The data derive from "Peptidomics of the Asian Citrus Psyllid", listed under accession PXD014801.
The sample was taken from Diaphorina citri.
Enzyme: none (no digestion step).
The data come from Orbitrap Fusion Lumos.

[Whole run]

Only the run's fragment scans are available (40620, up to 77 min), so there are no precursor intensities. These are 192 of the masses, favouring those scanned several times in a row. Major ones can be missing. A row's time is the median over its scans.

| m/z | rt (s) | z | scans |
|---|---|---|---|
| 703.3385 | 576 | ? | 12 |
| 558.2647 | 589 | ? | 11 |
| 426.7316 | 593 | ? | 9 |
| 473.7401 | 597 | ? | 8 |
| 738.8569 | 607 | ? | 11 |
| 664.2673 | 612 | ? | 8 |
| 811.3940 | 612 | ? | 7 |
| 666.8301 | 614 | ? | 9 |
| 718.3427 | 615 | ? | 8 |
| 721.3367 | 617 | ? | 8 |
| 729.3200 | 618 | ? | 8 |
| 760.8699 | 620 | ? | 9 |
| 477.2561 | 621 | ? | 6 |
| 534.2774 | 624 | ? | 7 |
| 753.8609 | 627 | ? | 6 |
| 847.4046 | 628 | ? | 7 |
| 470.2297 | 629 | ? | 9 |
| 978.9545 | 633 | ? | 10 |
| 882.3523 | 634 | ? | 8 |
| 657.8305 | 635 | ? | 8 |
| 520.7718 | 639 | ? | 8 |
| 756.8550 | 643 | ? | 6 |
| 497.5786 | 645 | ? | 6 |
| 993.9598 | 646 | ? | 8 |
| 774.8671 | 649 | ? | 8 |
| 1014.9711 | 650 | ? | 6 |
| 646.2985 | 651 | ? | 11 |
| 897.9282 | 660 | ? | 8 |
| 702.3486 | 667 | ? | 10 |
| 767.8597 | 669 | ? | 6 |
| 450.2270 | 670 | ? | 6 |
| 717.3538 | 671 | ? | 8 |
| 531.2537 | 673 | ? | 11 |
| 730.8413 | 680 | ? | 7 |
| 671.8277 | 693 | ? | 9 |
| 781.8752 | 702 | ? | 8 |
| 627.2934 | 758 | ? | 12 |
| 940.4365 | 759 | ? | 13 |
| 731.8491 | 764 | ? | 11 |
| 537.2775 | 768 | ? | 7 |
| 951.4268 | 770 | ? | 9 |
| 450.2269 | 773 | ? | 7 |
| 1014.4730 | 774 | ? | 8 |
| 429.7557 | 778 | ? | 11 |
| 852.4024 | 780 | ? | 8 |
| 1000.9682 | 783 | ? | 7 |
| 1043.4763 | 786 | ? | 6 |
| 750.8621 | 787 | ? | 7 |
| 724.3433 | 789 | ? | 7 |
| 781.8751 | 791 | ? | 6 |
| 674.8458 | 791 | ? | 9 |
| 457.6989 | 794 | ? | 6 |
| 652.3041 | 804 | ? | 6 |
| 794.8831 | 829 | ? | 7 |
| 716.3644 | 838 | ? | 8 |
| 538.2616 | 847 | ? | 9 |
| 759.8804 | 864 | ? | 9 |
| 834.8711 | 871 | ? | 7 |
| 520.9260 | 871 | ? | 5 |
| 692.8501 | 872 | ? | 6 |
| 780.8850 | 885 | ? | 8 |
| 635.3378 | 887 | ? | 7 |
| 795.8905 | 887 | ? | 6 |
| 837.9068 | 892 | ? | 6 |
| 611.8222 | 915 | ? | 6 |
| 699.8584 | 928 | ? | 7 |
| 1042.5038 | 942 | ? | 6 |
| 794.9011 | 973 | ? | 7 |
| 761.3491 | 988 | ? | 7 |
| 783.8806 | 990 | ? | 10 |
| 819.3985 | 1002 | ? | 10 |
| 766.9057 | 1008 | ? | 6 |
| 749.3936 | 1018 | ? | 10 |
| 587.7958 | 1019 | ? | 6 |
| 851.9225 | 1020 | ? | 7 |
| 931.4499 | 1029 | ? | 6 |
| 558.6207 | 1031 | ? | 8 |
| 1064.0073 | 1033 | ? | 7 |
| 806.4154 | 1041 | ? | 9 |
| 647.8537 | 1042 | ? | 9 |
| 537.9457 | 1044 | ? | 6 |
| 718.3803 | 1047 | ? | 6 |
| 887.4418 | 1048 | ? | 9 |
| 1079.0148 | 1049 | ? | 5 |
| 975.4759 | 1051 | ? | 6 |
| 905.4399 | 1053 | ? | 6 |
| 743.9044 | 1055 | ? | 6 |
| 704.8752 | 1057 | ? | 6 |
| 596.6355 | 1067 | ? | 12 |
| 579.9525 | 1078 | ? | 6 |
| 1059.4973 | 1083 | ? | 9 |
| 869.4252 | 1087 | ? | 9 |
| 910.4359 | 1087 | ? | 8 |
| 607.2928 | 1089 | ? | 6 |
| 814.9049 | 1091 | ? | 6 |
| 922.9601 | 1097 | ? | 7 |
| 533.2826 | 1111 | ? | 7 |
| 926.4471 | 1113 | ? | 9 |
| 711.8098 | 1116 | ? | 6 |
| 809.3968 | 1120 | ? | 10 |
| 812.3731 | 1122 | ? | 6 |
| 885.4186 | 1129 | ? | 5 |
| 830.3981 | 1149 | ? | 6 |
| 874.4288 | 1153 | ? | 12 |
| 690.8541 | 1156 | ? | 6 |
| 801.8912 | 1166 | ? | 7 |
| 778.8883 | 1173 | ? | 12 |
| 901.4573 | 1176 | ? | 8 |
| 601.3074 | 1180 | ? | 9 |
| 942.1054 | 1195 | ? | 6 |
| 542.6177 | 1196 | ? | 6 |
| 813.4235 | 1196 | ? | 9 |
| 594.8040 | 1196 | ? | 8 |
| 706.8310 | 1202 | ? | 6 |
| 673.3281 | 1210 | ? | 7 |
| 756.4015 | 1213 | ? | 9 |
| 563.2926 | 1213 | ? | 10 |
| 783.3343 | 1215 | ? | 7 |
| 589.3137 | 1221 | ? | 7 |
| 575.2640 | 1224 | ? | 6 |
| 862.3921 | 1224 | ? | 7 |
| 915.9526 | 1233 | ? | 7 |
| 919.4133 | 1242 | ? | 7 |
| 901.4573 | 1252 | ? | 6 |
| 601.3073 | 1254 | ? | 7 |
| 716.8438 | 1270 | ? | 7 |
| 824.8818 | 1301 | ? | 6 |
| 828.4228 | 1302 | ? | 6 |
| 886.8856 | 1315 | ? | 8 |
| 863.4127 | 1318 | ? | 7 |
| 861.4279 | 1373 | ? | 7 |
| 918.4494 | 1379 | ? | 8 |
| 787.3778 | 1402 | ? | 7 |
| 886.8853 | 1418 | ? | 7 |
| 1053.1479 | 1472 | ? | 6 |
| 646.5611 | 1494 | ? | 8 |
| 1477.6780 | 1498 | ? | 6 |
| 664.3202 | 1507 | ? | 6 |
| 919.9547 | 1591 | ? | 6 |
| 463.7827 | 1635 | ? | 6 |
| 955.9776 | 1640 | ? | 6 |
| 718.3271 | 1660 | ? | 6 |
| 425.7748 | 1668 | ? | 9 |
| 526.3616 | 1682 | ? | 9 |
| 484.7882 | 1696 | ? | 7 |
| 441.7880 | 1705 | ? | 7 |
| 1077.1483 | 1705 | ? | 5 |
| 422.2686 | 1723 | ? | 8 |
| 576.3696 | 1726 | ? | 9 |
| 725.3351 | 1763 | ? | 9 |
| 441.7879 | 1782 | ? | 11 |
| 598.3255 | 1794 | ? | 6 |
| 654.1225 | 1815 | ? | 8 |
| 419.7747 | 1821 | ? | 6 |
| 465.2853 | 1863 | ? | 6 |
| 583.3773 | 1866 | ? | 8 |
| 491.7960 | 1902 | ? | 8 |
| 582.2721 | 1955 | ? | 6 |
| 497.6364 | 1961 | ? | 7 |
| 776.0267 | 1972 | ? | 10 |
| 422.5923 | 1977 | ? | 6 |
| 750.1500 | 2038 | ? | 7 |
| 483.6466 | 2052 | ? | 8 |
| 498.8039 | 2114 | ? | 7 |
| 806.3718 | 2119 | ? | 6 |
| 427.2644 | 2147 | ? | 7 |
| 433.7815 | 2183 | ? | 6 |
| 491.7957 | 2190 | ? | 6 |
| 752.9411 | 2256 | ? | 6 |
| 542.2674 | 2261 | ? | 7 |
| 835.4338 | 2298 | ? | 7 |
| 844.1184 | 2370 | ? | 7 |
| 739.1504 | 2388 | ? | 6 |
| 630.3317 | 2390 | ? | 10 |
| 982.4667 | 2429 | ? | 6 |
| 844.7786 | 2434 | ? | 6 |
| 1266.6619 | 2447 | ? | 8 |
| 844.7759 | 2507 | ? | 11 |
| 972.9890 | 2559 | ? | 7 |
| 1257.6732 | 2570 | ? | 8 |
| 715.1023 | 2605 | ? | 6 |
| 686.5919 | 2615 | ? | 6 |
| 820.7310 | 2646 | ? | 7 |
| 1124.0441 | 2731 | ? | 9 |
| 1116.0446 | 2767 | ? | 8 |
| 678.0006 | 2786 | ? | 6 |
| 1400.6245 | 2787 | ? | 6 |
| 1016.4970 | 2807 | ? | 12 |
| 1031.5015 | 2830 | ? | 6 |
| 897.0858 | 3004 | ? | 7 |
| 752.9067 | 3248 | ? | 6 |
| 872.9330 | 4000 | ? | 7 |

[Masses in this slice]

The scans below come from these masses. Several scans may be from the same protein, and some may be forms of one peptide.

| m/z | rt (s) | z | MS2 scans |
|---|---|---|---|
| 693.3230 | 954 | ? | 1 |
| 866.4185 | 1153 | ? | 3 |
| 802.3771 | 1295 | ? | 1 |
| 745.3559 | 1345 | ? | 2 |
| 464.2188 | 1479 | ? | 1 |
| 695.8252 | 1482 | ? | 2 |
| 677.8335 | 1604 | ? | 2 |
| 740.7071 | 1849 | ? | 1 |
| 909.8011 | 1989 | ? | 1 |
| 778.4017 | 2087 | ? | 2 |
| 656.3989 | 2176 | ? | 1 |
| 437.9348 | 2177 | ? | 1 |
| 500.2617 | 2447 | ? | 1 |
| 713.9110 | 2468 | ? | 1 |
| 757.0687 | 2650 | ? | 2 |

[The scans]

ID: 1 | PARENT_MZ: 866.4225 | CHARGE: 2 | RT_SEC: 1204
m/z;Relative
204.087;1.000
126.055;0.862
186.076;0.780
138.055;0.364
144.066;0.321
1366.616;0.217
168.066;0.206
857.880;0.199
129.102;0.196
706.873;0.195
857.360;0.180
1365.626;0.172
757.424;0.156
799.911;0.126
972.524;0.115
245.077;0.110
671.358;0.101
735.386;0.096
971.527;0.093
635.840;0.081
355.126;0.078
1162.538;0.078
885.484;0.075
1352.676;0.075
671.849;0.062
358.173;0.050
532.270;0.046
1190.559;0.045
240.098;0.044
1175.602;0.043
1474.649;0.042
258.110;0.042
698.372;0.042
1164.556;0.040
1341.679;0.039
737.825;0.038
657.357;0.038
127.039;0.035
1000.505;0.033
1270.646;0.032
First choice: KNDIKKEDGLEAAGED (90%)
Protein: Nucleolin-like (LOC108252678, A0A3Q0J2D4)
Ions assigned: 358.173 b3; 971.527 b8; 1270.646 b11; 635.840 b11++; 1341.679 b12; 671.358 b12++; 706.873 b13++; 735.386 b14++; 799.911 b15++; 245.077 y2-H2O; 698.372 b13-NH3++

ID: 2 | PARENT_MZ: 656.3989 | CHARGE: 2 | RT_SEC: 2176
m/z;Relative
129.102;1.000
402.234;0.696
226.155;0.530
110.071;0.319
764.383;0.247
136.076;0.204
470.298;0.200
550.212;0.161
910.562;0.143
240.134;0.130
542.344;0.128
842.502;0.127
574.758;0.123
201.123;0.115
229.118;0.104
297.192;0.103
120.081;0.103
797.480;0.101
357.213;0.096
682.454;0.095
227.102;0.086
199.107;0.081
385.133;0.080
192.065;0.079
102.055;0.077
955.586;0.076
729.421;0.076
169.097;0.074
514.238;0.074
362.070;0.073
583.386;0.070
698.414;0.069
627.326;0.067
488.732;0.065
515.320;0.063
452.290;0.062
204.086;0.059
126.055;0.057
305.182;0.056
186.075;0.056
First choice: VEKILDVIPKAS (99%)
Protein: Adenylate kinase isoenzyme 1-like (LOC103520645, A0A1S3DKY6)
Ions assigned: 305.182 y3; 402.234 y4; 515.320 y5; 729.421 y7; 842.502 y8; 955.586 y9; 542.344 y10++; 229.118 b2; 357.213 b3; 470.298 b4; 583.386 b5; 698.414 b6; 797.480 b7; 910.562 b8; 452.290 b4-H2O; 201.123 a2; 297.192 int PKA; 102.055 imm E

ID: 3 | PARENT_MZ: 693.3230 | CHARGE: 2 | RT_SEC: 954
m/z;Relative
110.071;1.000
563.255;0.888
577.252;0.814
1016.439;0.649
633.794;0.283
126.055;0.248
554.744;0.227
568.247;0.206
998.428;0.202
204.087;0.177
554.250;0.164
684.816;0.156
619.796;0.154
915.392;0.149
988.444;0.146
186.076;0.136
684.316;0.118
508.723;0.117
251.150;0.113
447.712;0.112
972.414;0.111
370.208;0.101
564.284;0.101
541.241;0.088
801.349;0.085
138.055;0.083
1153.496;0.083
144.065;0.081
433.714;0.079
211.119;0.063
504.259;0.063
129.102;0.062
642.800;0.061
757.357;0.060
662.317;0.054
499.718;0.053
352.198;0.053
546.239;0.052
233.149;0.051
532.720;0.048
First choice: SGDARANENTHLT (90%)
Protein: Chorion peroxidase-like (LOC108252665, A0A1S4EE41)
Ions assigned: 233.149 y2; 370.208 y3; 801.349 b8; 915.392 b9; 1016.439 b10; 508.723 b10++; 1153.496 b11; 577.252 b11++; 633.794 b12++; 352.198 y3-H2O; 541.241 b6-NH3; 998.428 b10-H2O; 499.718 b10-H2O++; 568.247 b11-H2O++; 988.444 a10; 684.316 prec-H2O++; 684.816 prec-NH3++; 251.150 int HL; 110.071 imm H

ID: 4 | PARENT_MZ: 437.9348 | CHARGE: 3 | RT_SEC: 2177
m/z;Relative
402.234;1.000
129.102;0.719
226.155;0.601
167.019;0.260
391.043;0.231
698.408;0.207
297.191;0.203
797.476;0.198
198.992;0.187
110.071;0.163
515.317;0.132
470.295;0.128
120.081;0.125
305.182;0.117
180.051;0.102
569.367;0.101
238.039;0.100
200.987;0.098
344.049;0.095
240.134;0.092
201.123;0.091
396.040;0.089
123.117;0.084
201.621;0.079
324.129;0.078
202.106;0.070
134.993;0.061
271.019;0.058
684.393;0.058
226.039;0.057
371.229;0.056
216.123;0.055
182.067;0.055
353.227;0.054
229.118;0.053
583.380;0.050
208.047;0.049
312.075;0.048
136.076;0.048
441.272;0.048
The same neutral mass as scan 2, at another charge and at about the same time. The peaks in common include scan 2's b2, b4, b5, b6, b7, y3, y4 and y5.
First choice: VEKILDVIPKAS (99%)
Protein: Adenylate kinase isoenzyme 1-like (LOC103520645, A0A1S3DKY6)
Ions assigned: 305.182 y3; 402.234 y4; 201.621 y4++; 515.317 y5; 229.118 b2; 470.295 b4; 583.380 b5; 698.408 b6; 797.476 b7; 201.123 a2; 297.191 int PKA; 371.229 int EKI; 441.272 int ILDV

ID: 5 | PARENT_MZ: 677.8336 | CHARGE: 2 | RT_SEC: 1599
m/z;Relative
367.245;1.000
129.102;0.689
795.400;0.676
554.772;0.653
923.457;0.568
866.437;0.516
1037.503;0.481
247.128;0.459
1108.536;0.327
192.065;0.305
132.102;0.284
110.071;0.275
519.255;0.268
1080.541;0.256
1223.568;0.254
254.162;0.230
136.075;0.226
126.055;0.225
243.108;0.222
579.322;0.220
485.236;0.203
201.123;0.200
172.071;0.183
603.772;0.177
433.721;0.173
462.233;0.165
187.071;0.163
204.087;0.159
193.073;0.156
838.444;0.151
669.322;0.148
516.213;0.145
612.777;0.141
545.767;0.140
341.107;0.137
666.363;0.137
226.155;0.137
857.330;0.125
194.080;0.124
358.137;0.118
First choice: RPIPDSEAGNADL (99%)
Protein: Uncharacterized protein LOC108253008 (LOC108253008, A0A1S4EHM6)
Ions assigned: 132.102 y1; 247.128 y2; 254.162 b2; 367.245 b3; 579.322 b5; 666.363 b6; 795.400 b7; 866.437 b8; 433.721 b8++; 923.457 b9; 462.233 b9++; 1037.503 b10; 519.255 b10++; 1108.536 b11; 554.772 b11++; 1223.568 b12; 545.767 b11-H2O++; 603.772 b12-NH3++; 838.444 a8; 1080.541 a11; 669.322 prec-NH3++; 172.071 int GN; 187.071 int AD; 243.108 int AGN; 358.137 int GNAD

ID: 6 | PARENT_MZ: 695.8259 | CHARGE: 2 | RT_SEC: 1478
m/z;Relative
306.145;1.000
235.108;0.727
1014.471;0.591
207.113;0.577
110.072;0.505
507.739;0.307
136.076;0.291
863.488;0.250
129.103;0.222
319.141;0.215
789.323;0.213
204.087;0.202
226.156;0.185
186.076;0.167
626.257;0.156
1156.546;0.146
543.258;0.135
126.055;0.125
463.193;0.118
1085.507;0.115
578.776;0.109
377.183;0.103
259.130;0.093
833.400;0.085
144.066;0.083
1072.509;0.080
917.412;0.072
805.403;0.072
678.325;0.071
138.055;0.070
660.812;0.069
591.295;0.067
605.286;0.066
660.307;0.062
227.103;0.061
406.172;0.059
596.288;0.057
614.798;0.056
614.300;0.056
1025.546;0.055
First choice: AYAAPKYYGSHY (99%)
Protein: RNA-binding protein 14-like (LOC103514029, A0A3Q0J847)
Ions assigned: 319.141 y2; 406.172 y3; 463.193 y4; 626.257 y5; 789.323 y6; 917.412 y7; 1014.471 y8; 507.739 y8++; 1085.507 y9; 543.258 y9++; 1156.546 y10; 578.776 y10++; 660.307 y11++; 235.108 b2; 306.145 b3; 377.183 b4; 1072.509 b10; 605.286 b11++; 596.288 b11-H2O++; 207.113 a2; 226.156 int PK; 110.072 imm H; 136.076 imm Y; 660.812 y11++ 13C

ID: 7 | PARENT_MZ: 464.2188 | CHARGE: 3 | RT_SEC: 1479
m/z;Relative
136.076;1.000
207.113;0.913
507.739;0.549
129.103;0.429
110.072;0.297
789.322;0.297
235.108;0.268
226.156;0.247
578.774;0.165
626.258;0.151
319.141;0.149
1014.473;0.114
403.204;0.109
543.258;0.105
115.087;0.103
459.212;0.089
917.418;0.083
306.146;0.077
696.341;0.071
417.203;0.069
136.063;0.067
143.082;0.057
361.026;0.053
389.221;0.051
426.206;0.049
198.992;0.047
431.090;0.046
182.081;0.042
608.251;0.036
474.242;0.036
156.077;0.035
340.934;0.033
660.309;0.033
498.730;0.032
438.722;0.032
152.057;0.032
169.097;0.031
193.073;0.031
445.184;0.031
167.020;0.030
The same neutral mass as scan 6, in a different charge state and at about the same time. Shared peaks include scan 6's y5, y6, y7, y8, y8++, y9++, y10++ and y11++.
First choice: AYAAPKYYGSHY (99%)
Protein: RNA-binding protein 14-like (LOC103514029, A0A3Q0J847)
Ions assigned: 182.081 y1; 319.141 y2; 626.258 y5; 789.322 y6; 917.418 y7; 459.212 y7++; 1014.473 y8; 507.739 y8++; 543.258 y9++; 578.774 y10++; 660.309 y11++; 235.108 b2; 306.146 b3; 445.184 y4-H2O; 608.251 y5-H2O; 498.730 y8-H2O++; 207.113 a2; 115.087 int AA-CO; 143.082 int AA; 169.097 int AP; 226.156 int PK; 389.221 int PKY; 696.341 int PKYYGS; 110.072 imm H; 136.076 imm Y

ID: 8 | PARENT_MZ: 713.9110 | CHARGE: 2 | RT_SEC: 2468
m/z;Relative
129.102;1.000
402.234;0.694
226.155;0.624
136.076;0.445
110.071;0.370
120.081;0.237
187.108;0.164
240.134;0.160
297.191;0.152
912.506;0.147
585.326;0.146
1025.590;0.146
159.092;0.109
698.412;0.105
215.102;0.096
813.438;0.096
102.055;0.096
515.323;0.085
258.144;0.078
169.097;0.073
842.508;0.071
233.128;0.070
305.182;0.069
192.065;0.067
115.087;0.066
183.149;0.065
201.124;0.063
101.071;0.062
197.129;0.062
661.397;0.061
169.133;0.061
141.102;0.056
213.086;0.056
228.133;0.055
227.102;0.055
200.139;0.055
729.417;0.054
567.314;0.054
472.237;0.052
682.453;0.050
Against scan 2, the neutral mass is about 115.02 Da heavier. Recurring here: that scan's y3, y4, y5, y7 and y8. Shifted by that mass: that scan's b3 to 472.237 (b4 here), b4 to 585.326 (b5 here), b5 to 698.412 (b6 here), b6 to 813.438 (b7 here), b7 to 912.506 (b8 here).
First choice: DVEKILDVIPKAS (99%)
Protein: Adenylate kinase isoenzyme 1-like (LOC103520645, A0A1S3DKY6)
Ions assigned: 305.182 y3; 402.234 y4; 515.323 y5; 729.417 y7; 842.508 y8; 215.102 b2; 472.237 b4; 585.326 b5; 698.412 b6; 813.438 b7; 912.506 b8; 1025.590 b9; 661.397 b12++; 567.314 b5-H2O; 187.108 a2; 297.191 int PKA; 102.055 imm E

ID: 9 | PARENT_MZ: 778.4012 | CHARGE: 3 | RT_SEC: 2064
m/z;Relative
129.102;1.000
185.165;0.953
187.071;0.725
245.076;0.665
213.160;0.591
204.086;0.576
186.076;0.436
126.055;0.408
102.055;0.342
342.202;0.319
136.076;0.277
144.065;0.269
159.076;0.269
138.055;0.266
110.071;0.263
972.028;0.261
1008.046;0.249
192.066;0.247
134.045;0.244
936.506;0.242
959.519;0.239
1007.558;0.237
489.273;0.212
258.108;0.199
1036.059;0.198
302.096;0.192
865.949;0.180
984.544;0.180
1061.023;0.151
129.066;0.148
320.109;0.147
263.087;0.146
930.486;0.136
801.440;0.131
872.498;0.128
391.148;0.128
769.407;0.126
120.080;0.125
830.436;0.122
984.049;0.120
Against scan 1, this peptide measures about 601.35 Da heavier. Shifted by that mass, divided by the ion's charge: scan 1's b3 to 959.519 (b8 here), b11++ to 936.506 (b16++ here), b12++ to 972.028 (b17++ here), b13++ to 1007.558 (b18++ here), b14++ to 1036.059 (b19++ here).
First choice: IVEFLKNDIKKEDGLEAAGED (90%)
Protein: Nucleolin-like (LOC108252678, A0A3Q0J2D4)
Ions assigned: 134.045 y1; 263.087 y2; 320.109 y3; 391.148 y4; 1061.023 y19++; 213.160 b2; 342.202 b3; 489.273 b4; 959.519 b8; 936.506 b16++; 972.028 b17++; 1007.558 b18++; 1036.059 b19++; 245.076 y2-H2O; 302.096 y3-H2O; 185.165 a2; 129.066 int AG; 159.076 int GE-CO; 187.071 int GE; 258.108 int AGE; 102.055 imm E; 120.080 imm F

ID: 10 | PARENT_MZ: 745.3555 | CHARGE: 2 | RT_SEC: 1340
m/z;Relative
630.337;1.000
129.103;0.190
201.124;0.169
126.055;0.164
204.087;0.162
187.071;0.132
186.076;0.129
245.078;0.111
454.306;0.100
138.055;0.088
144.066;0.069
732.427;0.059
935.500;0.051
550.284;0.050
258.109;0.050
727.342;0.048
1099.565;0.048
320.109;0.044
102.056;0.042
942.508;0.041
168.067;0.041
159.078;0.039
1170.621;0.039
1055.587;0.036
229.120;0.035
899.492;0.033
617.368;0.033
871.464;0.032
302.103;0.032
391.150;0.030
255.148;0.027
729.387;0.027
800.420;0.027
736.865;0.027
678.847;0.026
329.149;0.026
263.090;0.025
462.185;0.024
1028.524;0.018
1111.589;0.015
Relative to scan 1, the neutral mass is about 242.13 Da lighter. Moved by the same mass, divided by the ion's charge: scan 1's b8 to 729.387 (b6 here), b11 to 1028.524 (b9 here), b12 to 1099.565 (b10 here), b12++ to 550.284 (b10++ here), b15++ to 678.847 (b13++ here).
First choice: DIKKEDGLEAAGED (99%)
Protein: Nucleolin-like (LOC108252678, A0A3Q0J2D4)
Ions assigned: 263.090 y2; 320.109 y3; 391.150 y4; 462.185 y5; 229.120 b2; 729.387 b6; 899.492 b8; 1028.524 b9; 1099.565 b10; 550.284 b10++; 1170.621 b11; 678.847 b13++; 245.078 y2-H2O; 302.103 y3-H2O; 201.124 a2; 258.109 int AGE; 329.149 int EAAG; 102.056 imm E

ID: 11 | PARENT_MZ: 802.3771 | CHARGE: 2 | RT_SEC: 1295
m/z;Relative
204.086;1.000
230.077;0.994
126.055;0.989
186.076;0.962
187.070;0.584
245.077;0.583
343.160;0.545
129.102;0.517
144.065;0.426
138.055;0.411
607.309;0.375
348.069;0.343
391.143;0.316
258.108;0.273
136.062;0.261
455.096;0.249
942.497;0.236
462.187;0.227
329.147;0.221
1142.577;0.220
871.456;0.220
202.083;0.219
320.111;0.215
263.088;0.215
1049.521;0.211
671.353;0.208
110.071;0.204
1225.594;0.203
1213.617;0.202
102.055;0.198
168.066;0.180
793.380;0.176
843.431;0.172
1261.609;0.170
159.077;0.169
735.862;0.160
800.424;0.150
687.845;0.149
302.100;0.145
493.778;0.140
Compared with scan 10, this peptide measures about 114.04 Da heavier. Recurring here: scan 10's y2, y3, y4 and y5. Moved by the same mass, divided by the ion's charge: that scan's b2 to 343.160 (b3 here), b6 to 843.431 (b7 here), b9 to 1142.577 (b10 here), b10 to 1213.617 (b11 here), b10++ to 607.309 (b11++ here).
First choice: NDIKKEDGLEAAGED (99%)
Protein: Nucleolin-like (LOC108252678, A0A3Q0J2D4)
Ions assigned: 263.088 y2; 320.111 y3; 391.143 y4; 462.187 y5; 1261.609 y12; 687.845 y13++; 230.077 b2; 343.160 b3; 843.431 b7; 1142.577 b10; 1213.617 b11; 607.309 b11++; 671.353 b13++; 735.862 b14++; 245.077 y2-H2O; 302.100 y3-H2O; 202.083 a2; 793.380 prec-H2O++; 258.108 int AGE; 329.147 int EAAG; 102.055 imm E

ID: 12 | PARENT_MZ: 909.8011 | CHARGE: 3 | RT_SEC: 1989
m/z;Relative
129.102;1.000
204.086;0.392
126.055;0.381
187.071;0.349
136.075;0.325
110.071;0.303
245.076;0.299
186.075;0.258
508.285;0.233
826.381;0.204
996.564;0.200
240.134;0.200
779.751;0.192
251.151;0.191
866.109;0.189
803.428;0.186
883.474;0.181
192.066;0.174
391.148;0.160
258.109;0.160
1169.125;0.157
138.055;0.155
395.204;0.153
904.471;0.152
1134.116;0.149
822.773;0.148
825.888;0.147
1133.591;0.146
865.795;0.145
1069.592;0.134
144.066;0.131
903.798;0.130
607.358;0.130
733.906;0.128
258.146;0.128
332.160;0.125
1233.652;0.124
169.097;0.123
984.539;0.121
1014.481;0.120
Compared with scan 9, the neutral mass is about 394.20 Da heavier. Shared peaks include that scan's y4. Moved by the same mass, divided by the ion's charge: that scan's b2 to 607.358 (b5 here), b4 to 883.474 (b7 here), b16++ to 1133.591 (b19++ here), b17++ to 1169.125 (b20++ here).
First choice: KEHIVEFLKNDIKKEDGLEAAGED (90%)
Protein: Nucleolin-like (LOC108252678, A0A3Q0J2D4)
Ions assigned: 391.148 y4; 258.146 b2; 395.204 b3; 508.285 b4; 607.358 b5; 883.474 b7; 996.564 b8; 733.906 b12++; 1133.591 b19++; 1169.125 b20++; 245.076 y2-H2O; 240.134 b2-H2O; 903.798 prec-H2O+++; 258.109 int AGE; 110.071 imm H

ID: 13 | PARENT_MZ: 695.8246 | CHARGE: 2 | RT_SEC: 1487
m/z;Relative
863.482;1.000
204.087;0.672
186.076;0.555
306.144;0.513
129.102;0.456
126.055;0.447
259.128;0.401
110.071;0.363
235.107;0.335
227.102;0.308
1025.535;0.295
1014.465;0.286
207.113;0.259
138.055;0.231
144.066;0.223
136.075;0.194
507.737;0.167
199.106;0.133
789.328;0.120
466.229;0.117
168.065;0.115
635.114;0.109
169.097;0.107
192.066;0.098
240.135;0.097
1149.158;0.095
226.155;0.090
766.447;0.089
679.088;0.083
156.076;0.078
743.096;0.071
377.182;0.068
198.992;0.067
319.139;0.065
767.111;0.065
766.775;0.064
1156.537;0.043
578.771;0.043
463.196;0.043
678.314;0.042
The same neutral mass as scan 7, at another charge and at about the same time. Recurring here: scan 7's b2, b3, y2, y8, y8++ and y10++.
First choice: AYAAPKYYGSHY (99%)
Protein: RNA-binding protein 14-like (LOC103514029, A0A3Q0J847)
Ions assigned: 319.139 y2; 463.196 y4; 1014.465 y8; 507.737 y8++; 1156.537 y10; 578.771 y10++; 235.107 b2; 306.144 b3; 377.182 b4; 207.113 a2; 240.135 int AAP; 110.071 imm H; 136.075 imm Y

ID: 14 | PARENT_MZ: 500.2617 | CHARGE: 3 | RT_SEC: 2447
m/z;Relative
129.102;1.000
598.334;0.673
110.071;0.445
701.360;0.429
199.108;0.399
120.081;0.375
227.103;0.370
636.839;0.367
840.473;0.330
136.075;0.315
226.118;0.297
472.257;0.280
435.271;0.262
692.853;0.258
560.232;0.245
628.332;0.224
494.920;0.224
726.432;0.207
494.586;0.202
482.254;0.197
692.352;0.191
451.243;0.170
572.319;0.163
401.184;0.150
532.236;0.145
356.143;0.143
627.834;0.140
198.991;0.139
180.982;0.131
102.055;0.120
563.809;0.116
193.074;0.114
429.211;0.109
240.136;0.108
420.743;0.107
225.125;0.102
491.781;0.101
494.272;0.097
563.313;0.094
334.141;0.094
First choice: PEEGFVNKYLRF (99%)
Protein: Uncharacterized protein LOC103515340 isoform X1 (LOC103515340, A0A1S4EIY3)
Ions assigned: 435.271 y3; 598.334 y4; 726.432 y5; 840.473 y6; 420.743 y6++; 572.319 y9++; 636.839 y10++; 701.360 y11++; 227.103 b2; 356.143 b3; 560.232 b5; 563.809 y9-NH3++; 627.834 y10-H2O++; 628.332 y10-NH3++; 692.352 y11-H2O++; 692.853 y11-NH3++; 199.108 a2; 532.236 a5; 494.586 prec-NH3+++; 334.141 int EGF; 102.055 imm E; 120.081 imm F; 136.075 imm Y; 494.920 prec-NH3+++ 13C

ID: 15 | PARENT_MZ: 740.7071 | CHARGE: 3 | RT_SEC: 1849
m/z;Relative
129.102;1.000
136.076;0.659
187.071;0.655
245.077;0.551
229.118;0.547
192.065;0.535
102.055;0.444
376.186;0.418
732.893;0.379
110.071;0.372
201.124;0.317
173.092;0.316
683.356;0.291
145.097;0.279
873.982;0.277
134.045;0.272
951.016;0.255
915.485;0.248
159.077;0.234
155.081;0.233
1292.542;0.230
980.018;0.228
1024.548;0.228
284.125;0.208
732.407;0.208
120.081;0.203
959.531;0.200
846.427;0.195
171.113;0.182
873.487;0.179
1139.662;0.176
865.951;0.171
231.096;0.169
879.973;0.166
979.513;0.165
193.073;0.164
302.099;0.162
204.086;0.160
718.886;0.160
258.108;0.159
Compared with scan 9, this peptide measures about 113.08 Da lighter. Shared peaks include that scan's y1. Shifted by that mass, divided by the ion's charge: scan 9's b3 to 229.118 (b2 here), b4 to 376.186 (b3 here), b8 to 846.427 (b7 here), b16++ to 879.973 (b15++ here), b17++ to 915.485 (b16++ here).
First choice: VEFLKNDIKKEDGLEAAGED (90%)
Protein: Nucleolin-like (LOC108252678, A0A3Q0J2D4)
Ions assigned: 134.045 y1; 229.118 b2; 376.186 b3; 846.427 b7; 879.973 b15++; 915.485 b16++; 979.513 b18++; 245.077 y2-H2O; 302.099 y3-H2O; 201.124 a2; 258.108 int AGE; 102.055 imm E; 120.081 imm F; 980.018 b18++ 13C

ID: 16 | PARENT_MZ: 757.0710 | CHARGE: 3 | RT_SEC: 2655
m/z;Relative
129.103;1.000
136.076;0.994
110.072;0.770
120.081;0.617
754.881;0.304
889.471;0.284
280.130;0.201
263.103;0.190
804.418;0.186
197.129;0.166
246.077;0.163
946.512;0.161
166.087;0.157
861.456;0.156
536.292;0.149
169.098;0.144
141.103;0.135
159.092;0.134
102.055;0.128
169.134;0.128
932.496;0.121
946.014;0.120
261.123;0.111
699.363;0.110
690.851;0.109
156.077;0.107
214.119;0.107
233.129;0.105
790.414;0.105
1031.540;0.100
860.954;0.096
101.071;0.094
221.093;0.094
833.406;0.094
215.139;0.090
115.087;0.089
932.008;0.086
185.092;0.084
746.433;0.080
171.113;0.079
First choice: KYLSGPSGAPVGEHQVLGLVNF (90%)
Protein: Chorion class high-cysteine HCB protein 13-like (LOC103507681, A0A1S3CYF9)
Ions assigned: 166.087 y1; 280.130 y2; 790.414 b8; 861.456 b9; 690.851 b14++; 754.881 b15++; 804.418 b16++; 860.954 b17++; 889.471 b18++; 946.014 b19++; 263.103 y2-NH3; 141.103 int AP-CO; 169.098 int AP; 169.134 int PV-CO; 171.113 int LG; 185.092 int PS; 197.129 int PV; 214.119 int VN; 101.071 imm Q; 102.055 imm E; 110.072 imm H; 120.081 imm F; 136.076 imm Y; 946.512 b19++ 13C

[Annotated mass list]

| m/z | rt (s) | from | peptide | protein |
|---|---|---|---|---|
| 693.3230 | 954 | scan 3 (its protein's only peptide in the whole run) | SGDARANENTHLT | Chorion peroxidase-like (A0A1S4EE41) (rests on one peptide) |
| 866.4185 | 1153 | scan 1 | KNDIKKEDGLEAAGED | Nucleolin-like (A0A3Q0J2D4) |
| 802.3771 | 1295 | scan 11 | NDIKKEDGLEAAGED | Nucleolin-like (A0A3Q0J2D4) |
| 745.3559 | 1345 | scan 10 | DIKKEDGLEAAGED | Nucleolin-like (A0A3Q0J2D4) |
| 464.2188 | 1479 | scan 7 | AYAAPKYYGSHY | RNA-binding protein 14-like (A0A3Q0J847) |
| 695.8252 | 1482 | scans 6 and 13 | AYAAPKYYGSHY | RNA-binding protein 14-like (A0A3Q0J847) |
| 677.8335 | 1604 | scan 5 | RPIPDSEAGNADL | Uncharacterized protein LOC108253008 (A0A1S4EHM6) |
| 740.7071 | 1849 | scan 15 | VEFLKNDIKKEDGLEAAGED | Nucleolin-like (A0A3Q0J2D4) |
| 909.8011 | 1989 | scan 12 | KEHIVEFLKNDIKKEDGLEAAGED | Nucleolin-like (A0A3Q0J2D4) |
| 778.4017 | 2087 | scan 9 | IVEFLKNDIKKEDGLEAAGED | Nucleolin-like (A0A3Q0J2D4) |
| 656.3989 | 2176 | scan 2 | VEKILDVIPKAS | Adenylate kinase isoenzyme 1-like (A0A1S3DKY6) |
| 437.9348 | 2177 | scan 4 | VEKILDVIPKAS | Adenylate kinase isoenzyme 1-like (A0A1S3DKY6) |
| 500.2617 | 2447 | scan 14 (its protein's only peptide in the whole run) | PEEGFVNKYLRF | Uncharacterized protein LOC103515340 isoform X1 (A0A1S4EIY3) (rests on one peptide) |
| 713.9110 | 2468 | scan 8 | DVEKILDVIPKAS | Adenylate kinase isoenzyme 1-like (A0A1S3DKY6) |
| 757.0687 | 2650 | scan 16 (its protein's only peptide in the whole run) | KYLSGPSGAPVGEHQVLGLVNF | Chorion class high-cysteine HCB protein 13-like (A0A1S3CYF9) (rests on one peptide) |

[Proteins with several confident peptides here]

- Scans 1, 9, 10, 11, 12 and 15: 6 peptides of Nucleolin-like (LOC108252678, A0A3Q0J2D4). These scans cover residues 189-212 of its 212 residues.
- Scans 2, 4 and 8: 2 peptides of Adenylate kinase isoenzyme 1-like (LOC103520645, A0A1S3DKY6). These scans cover residues 111-123 of its 123 residues.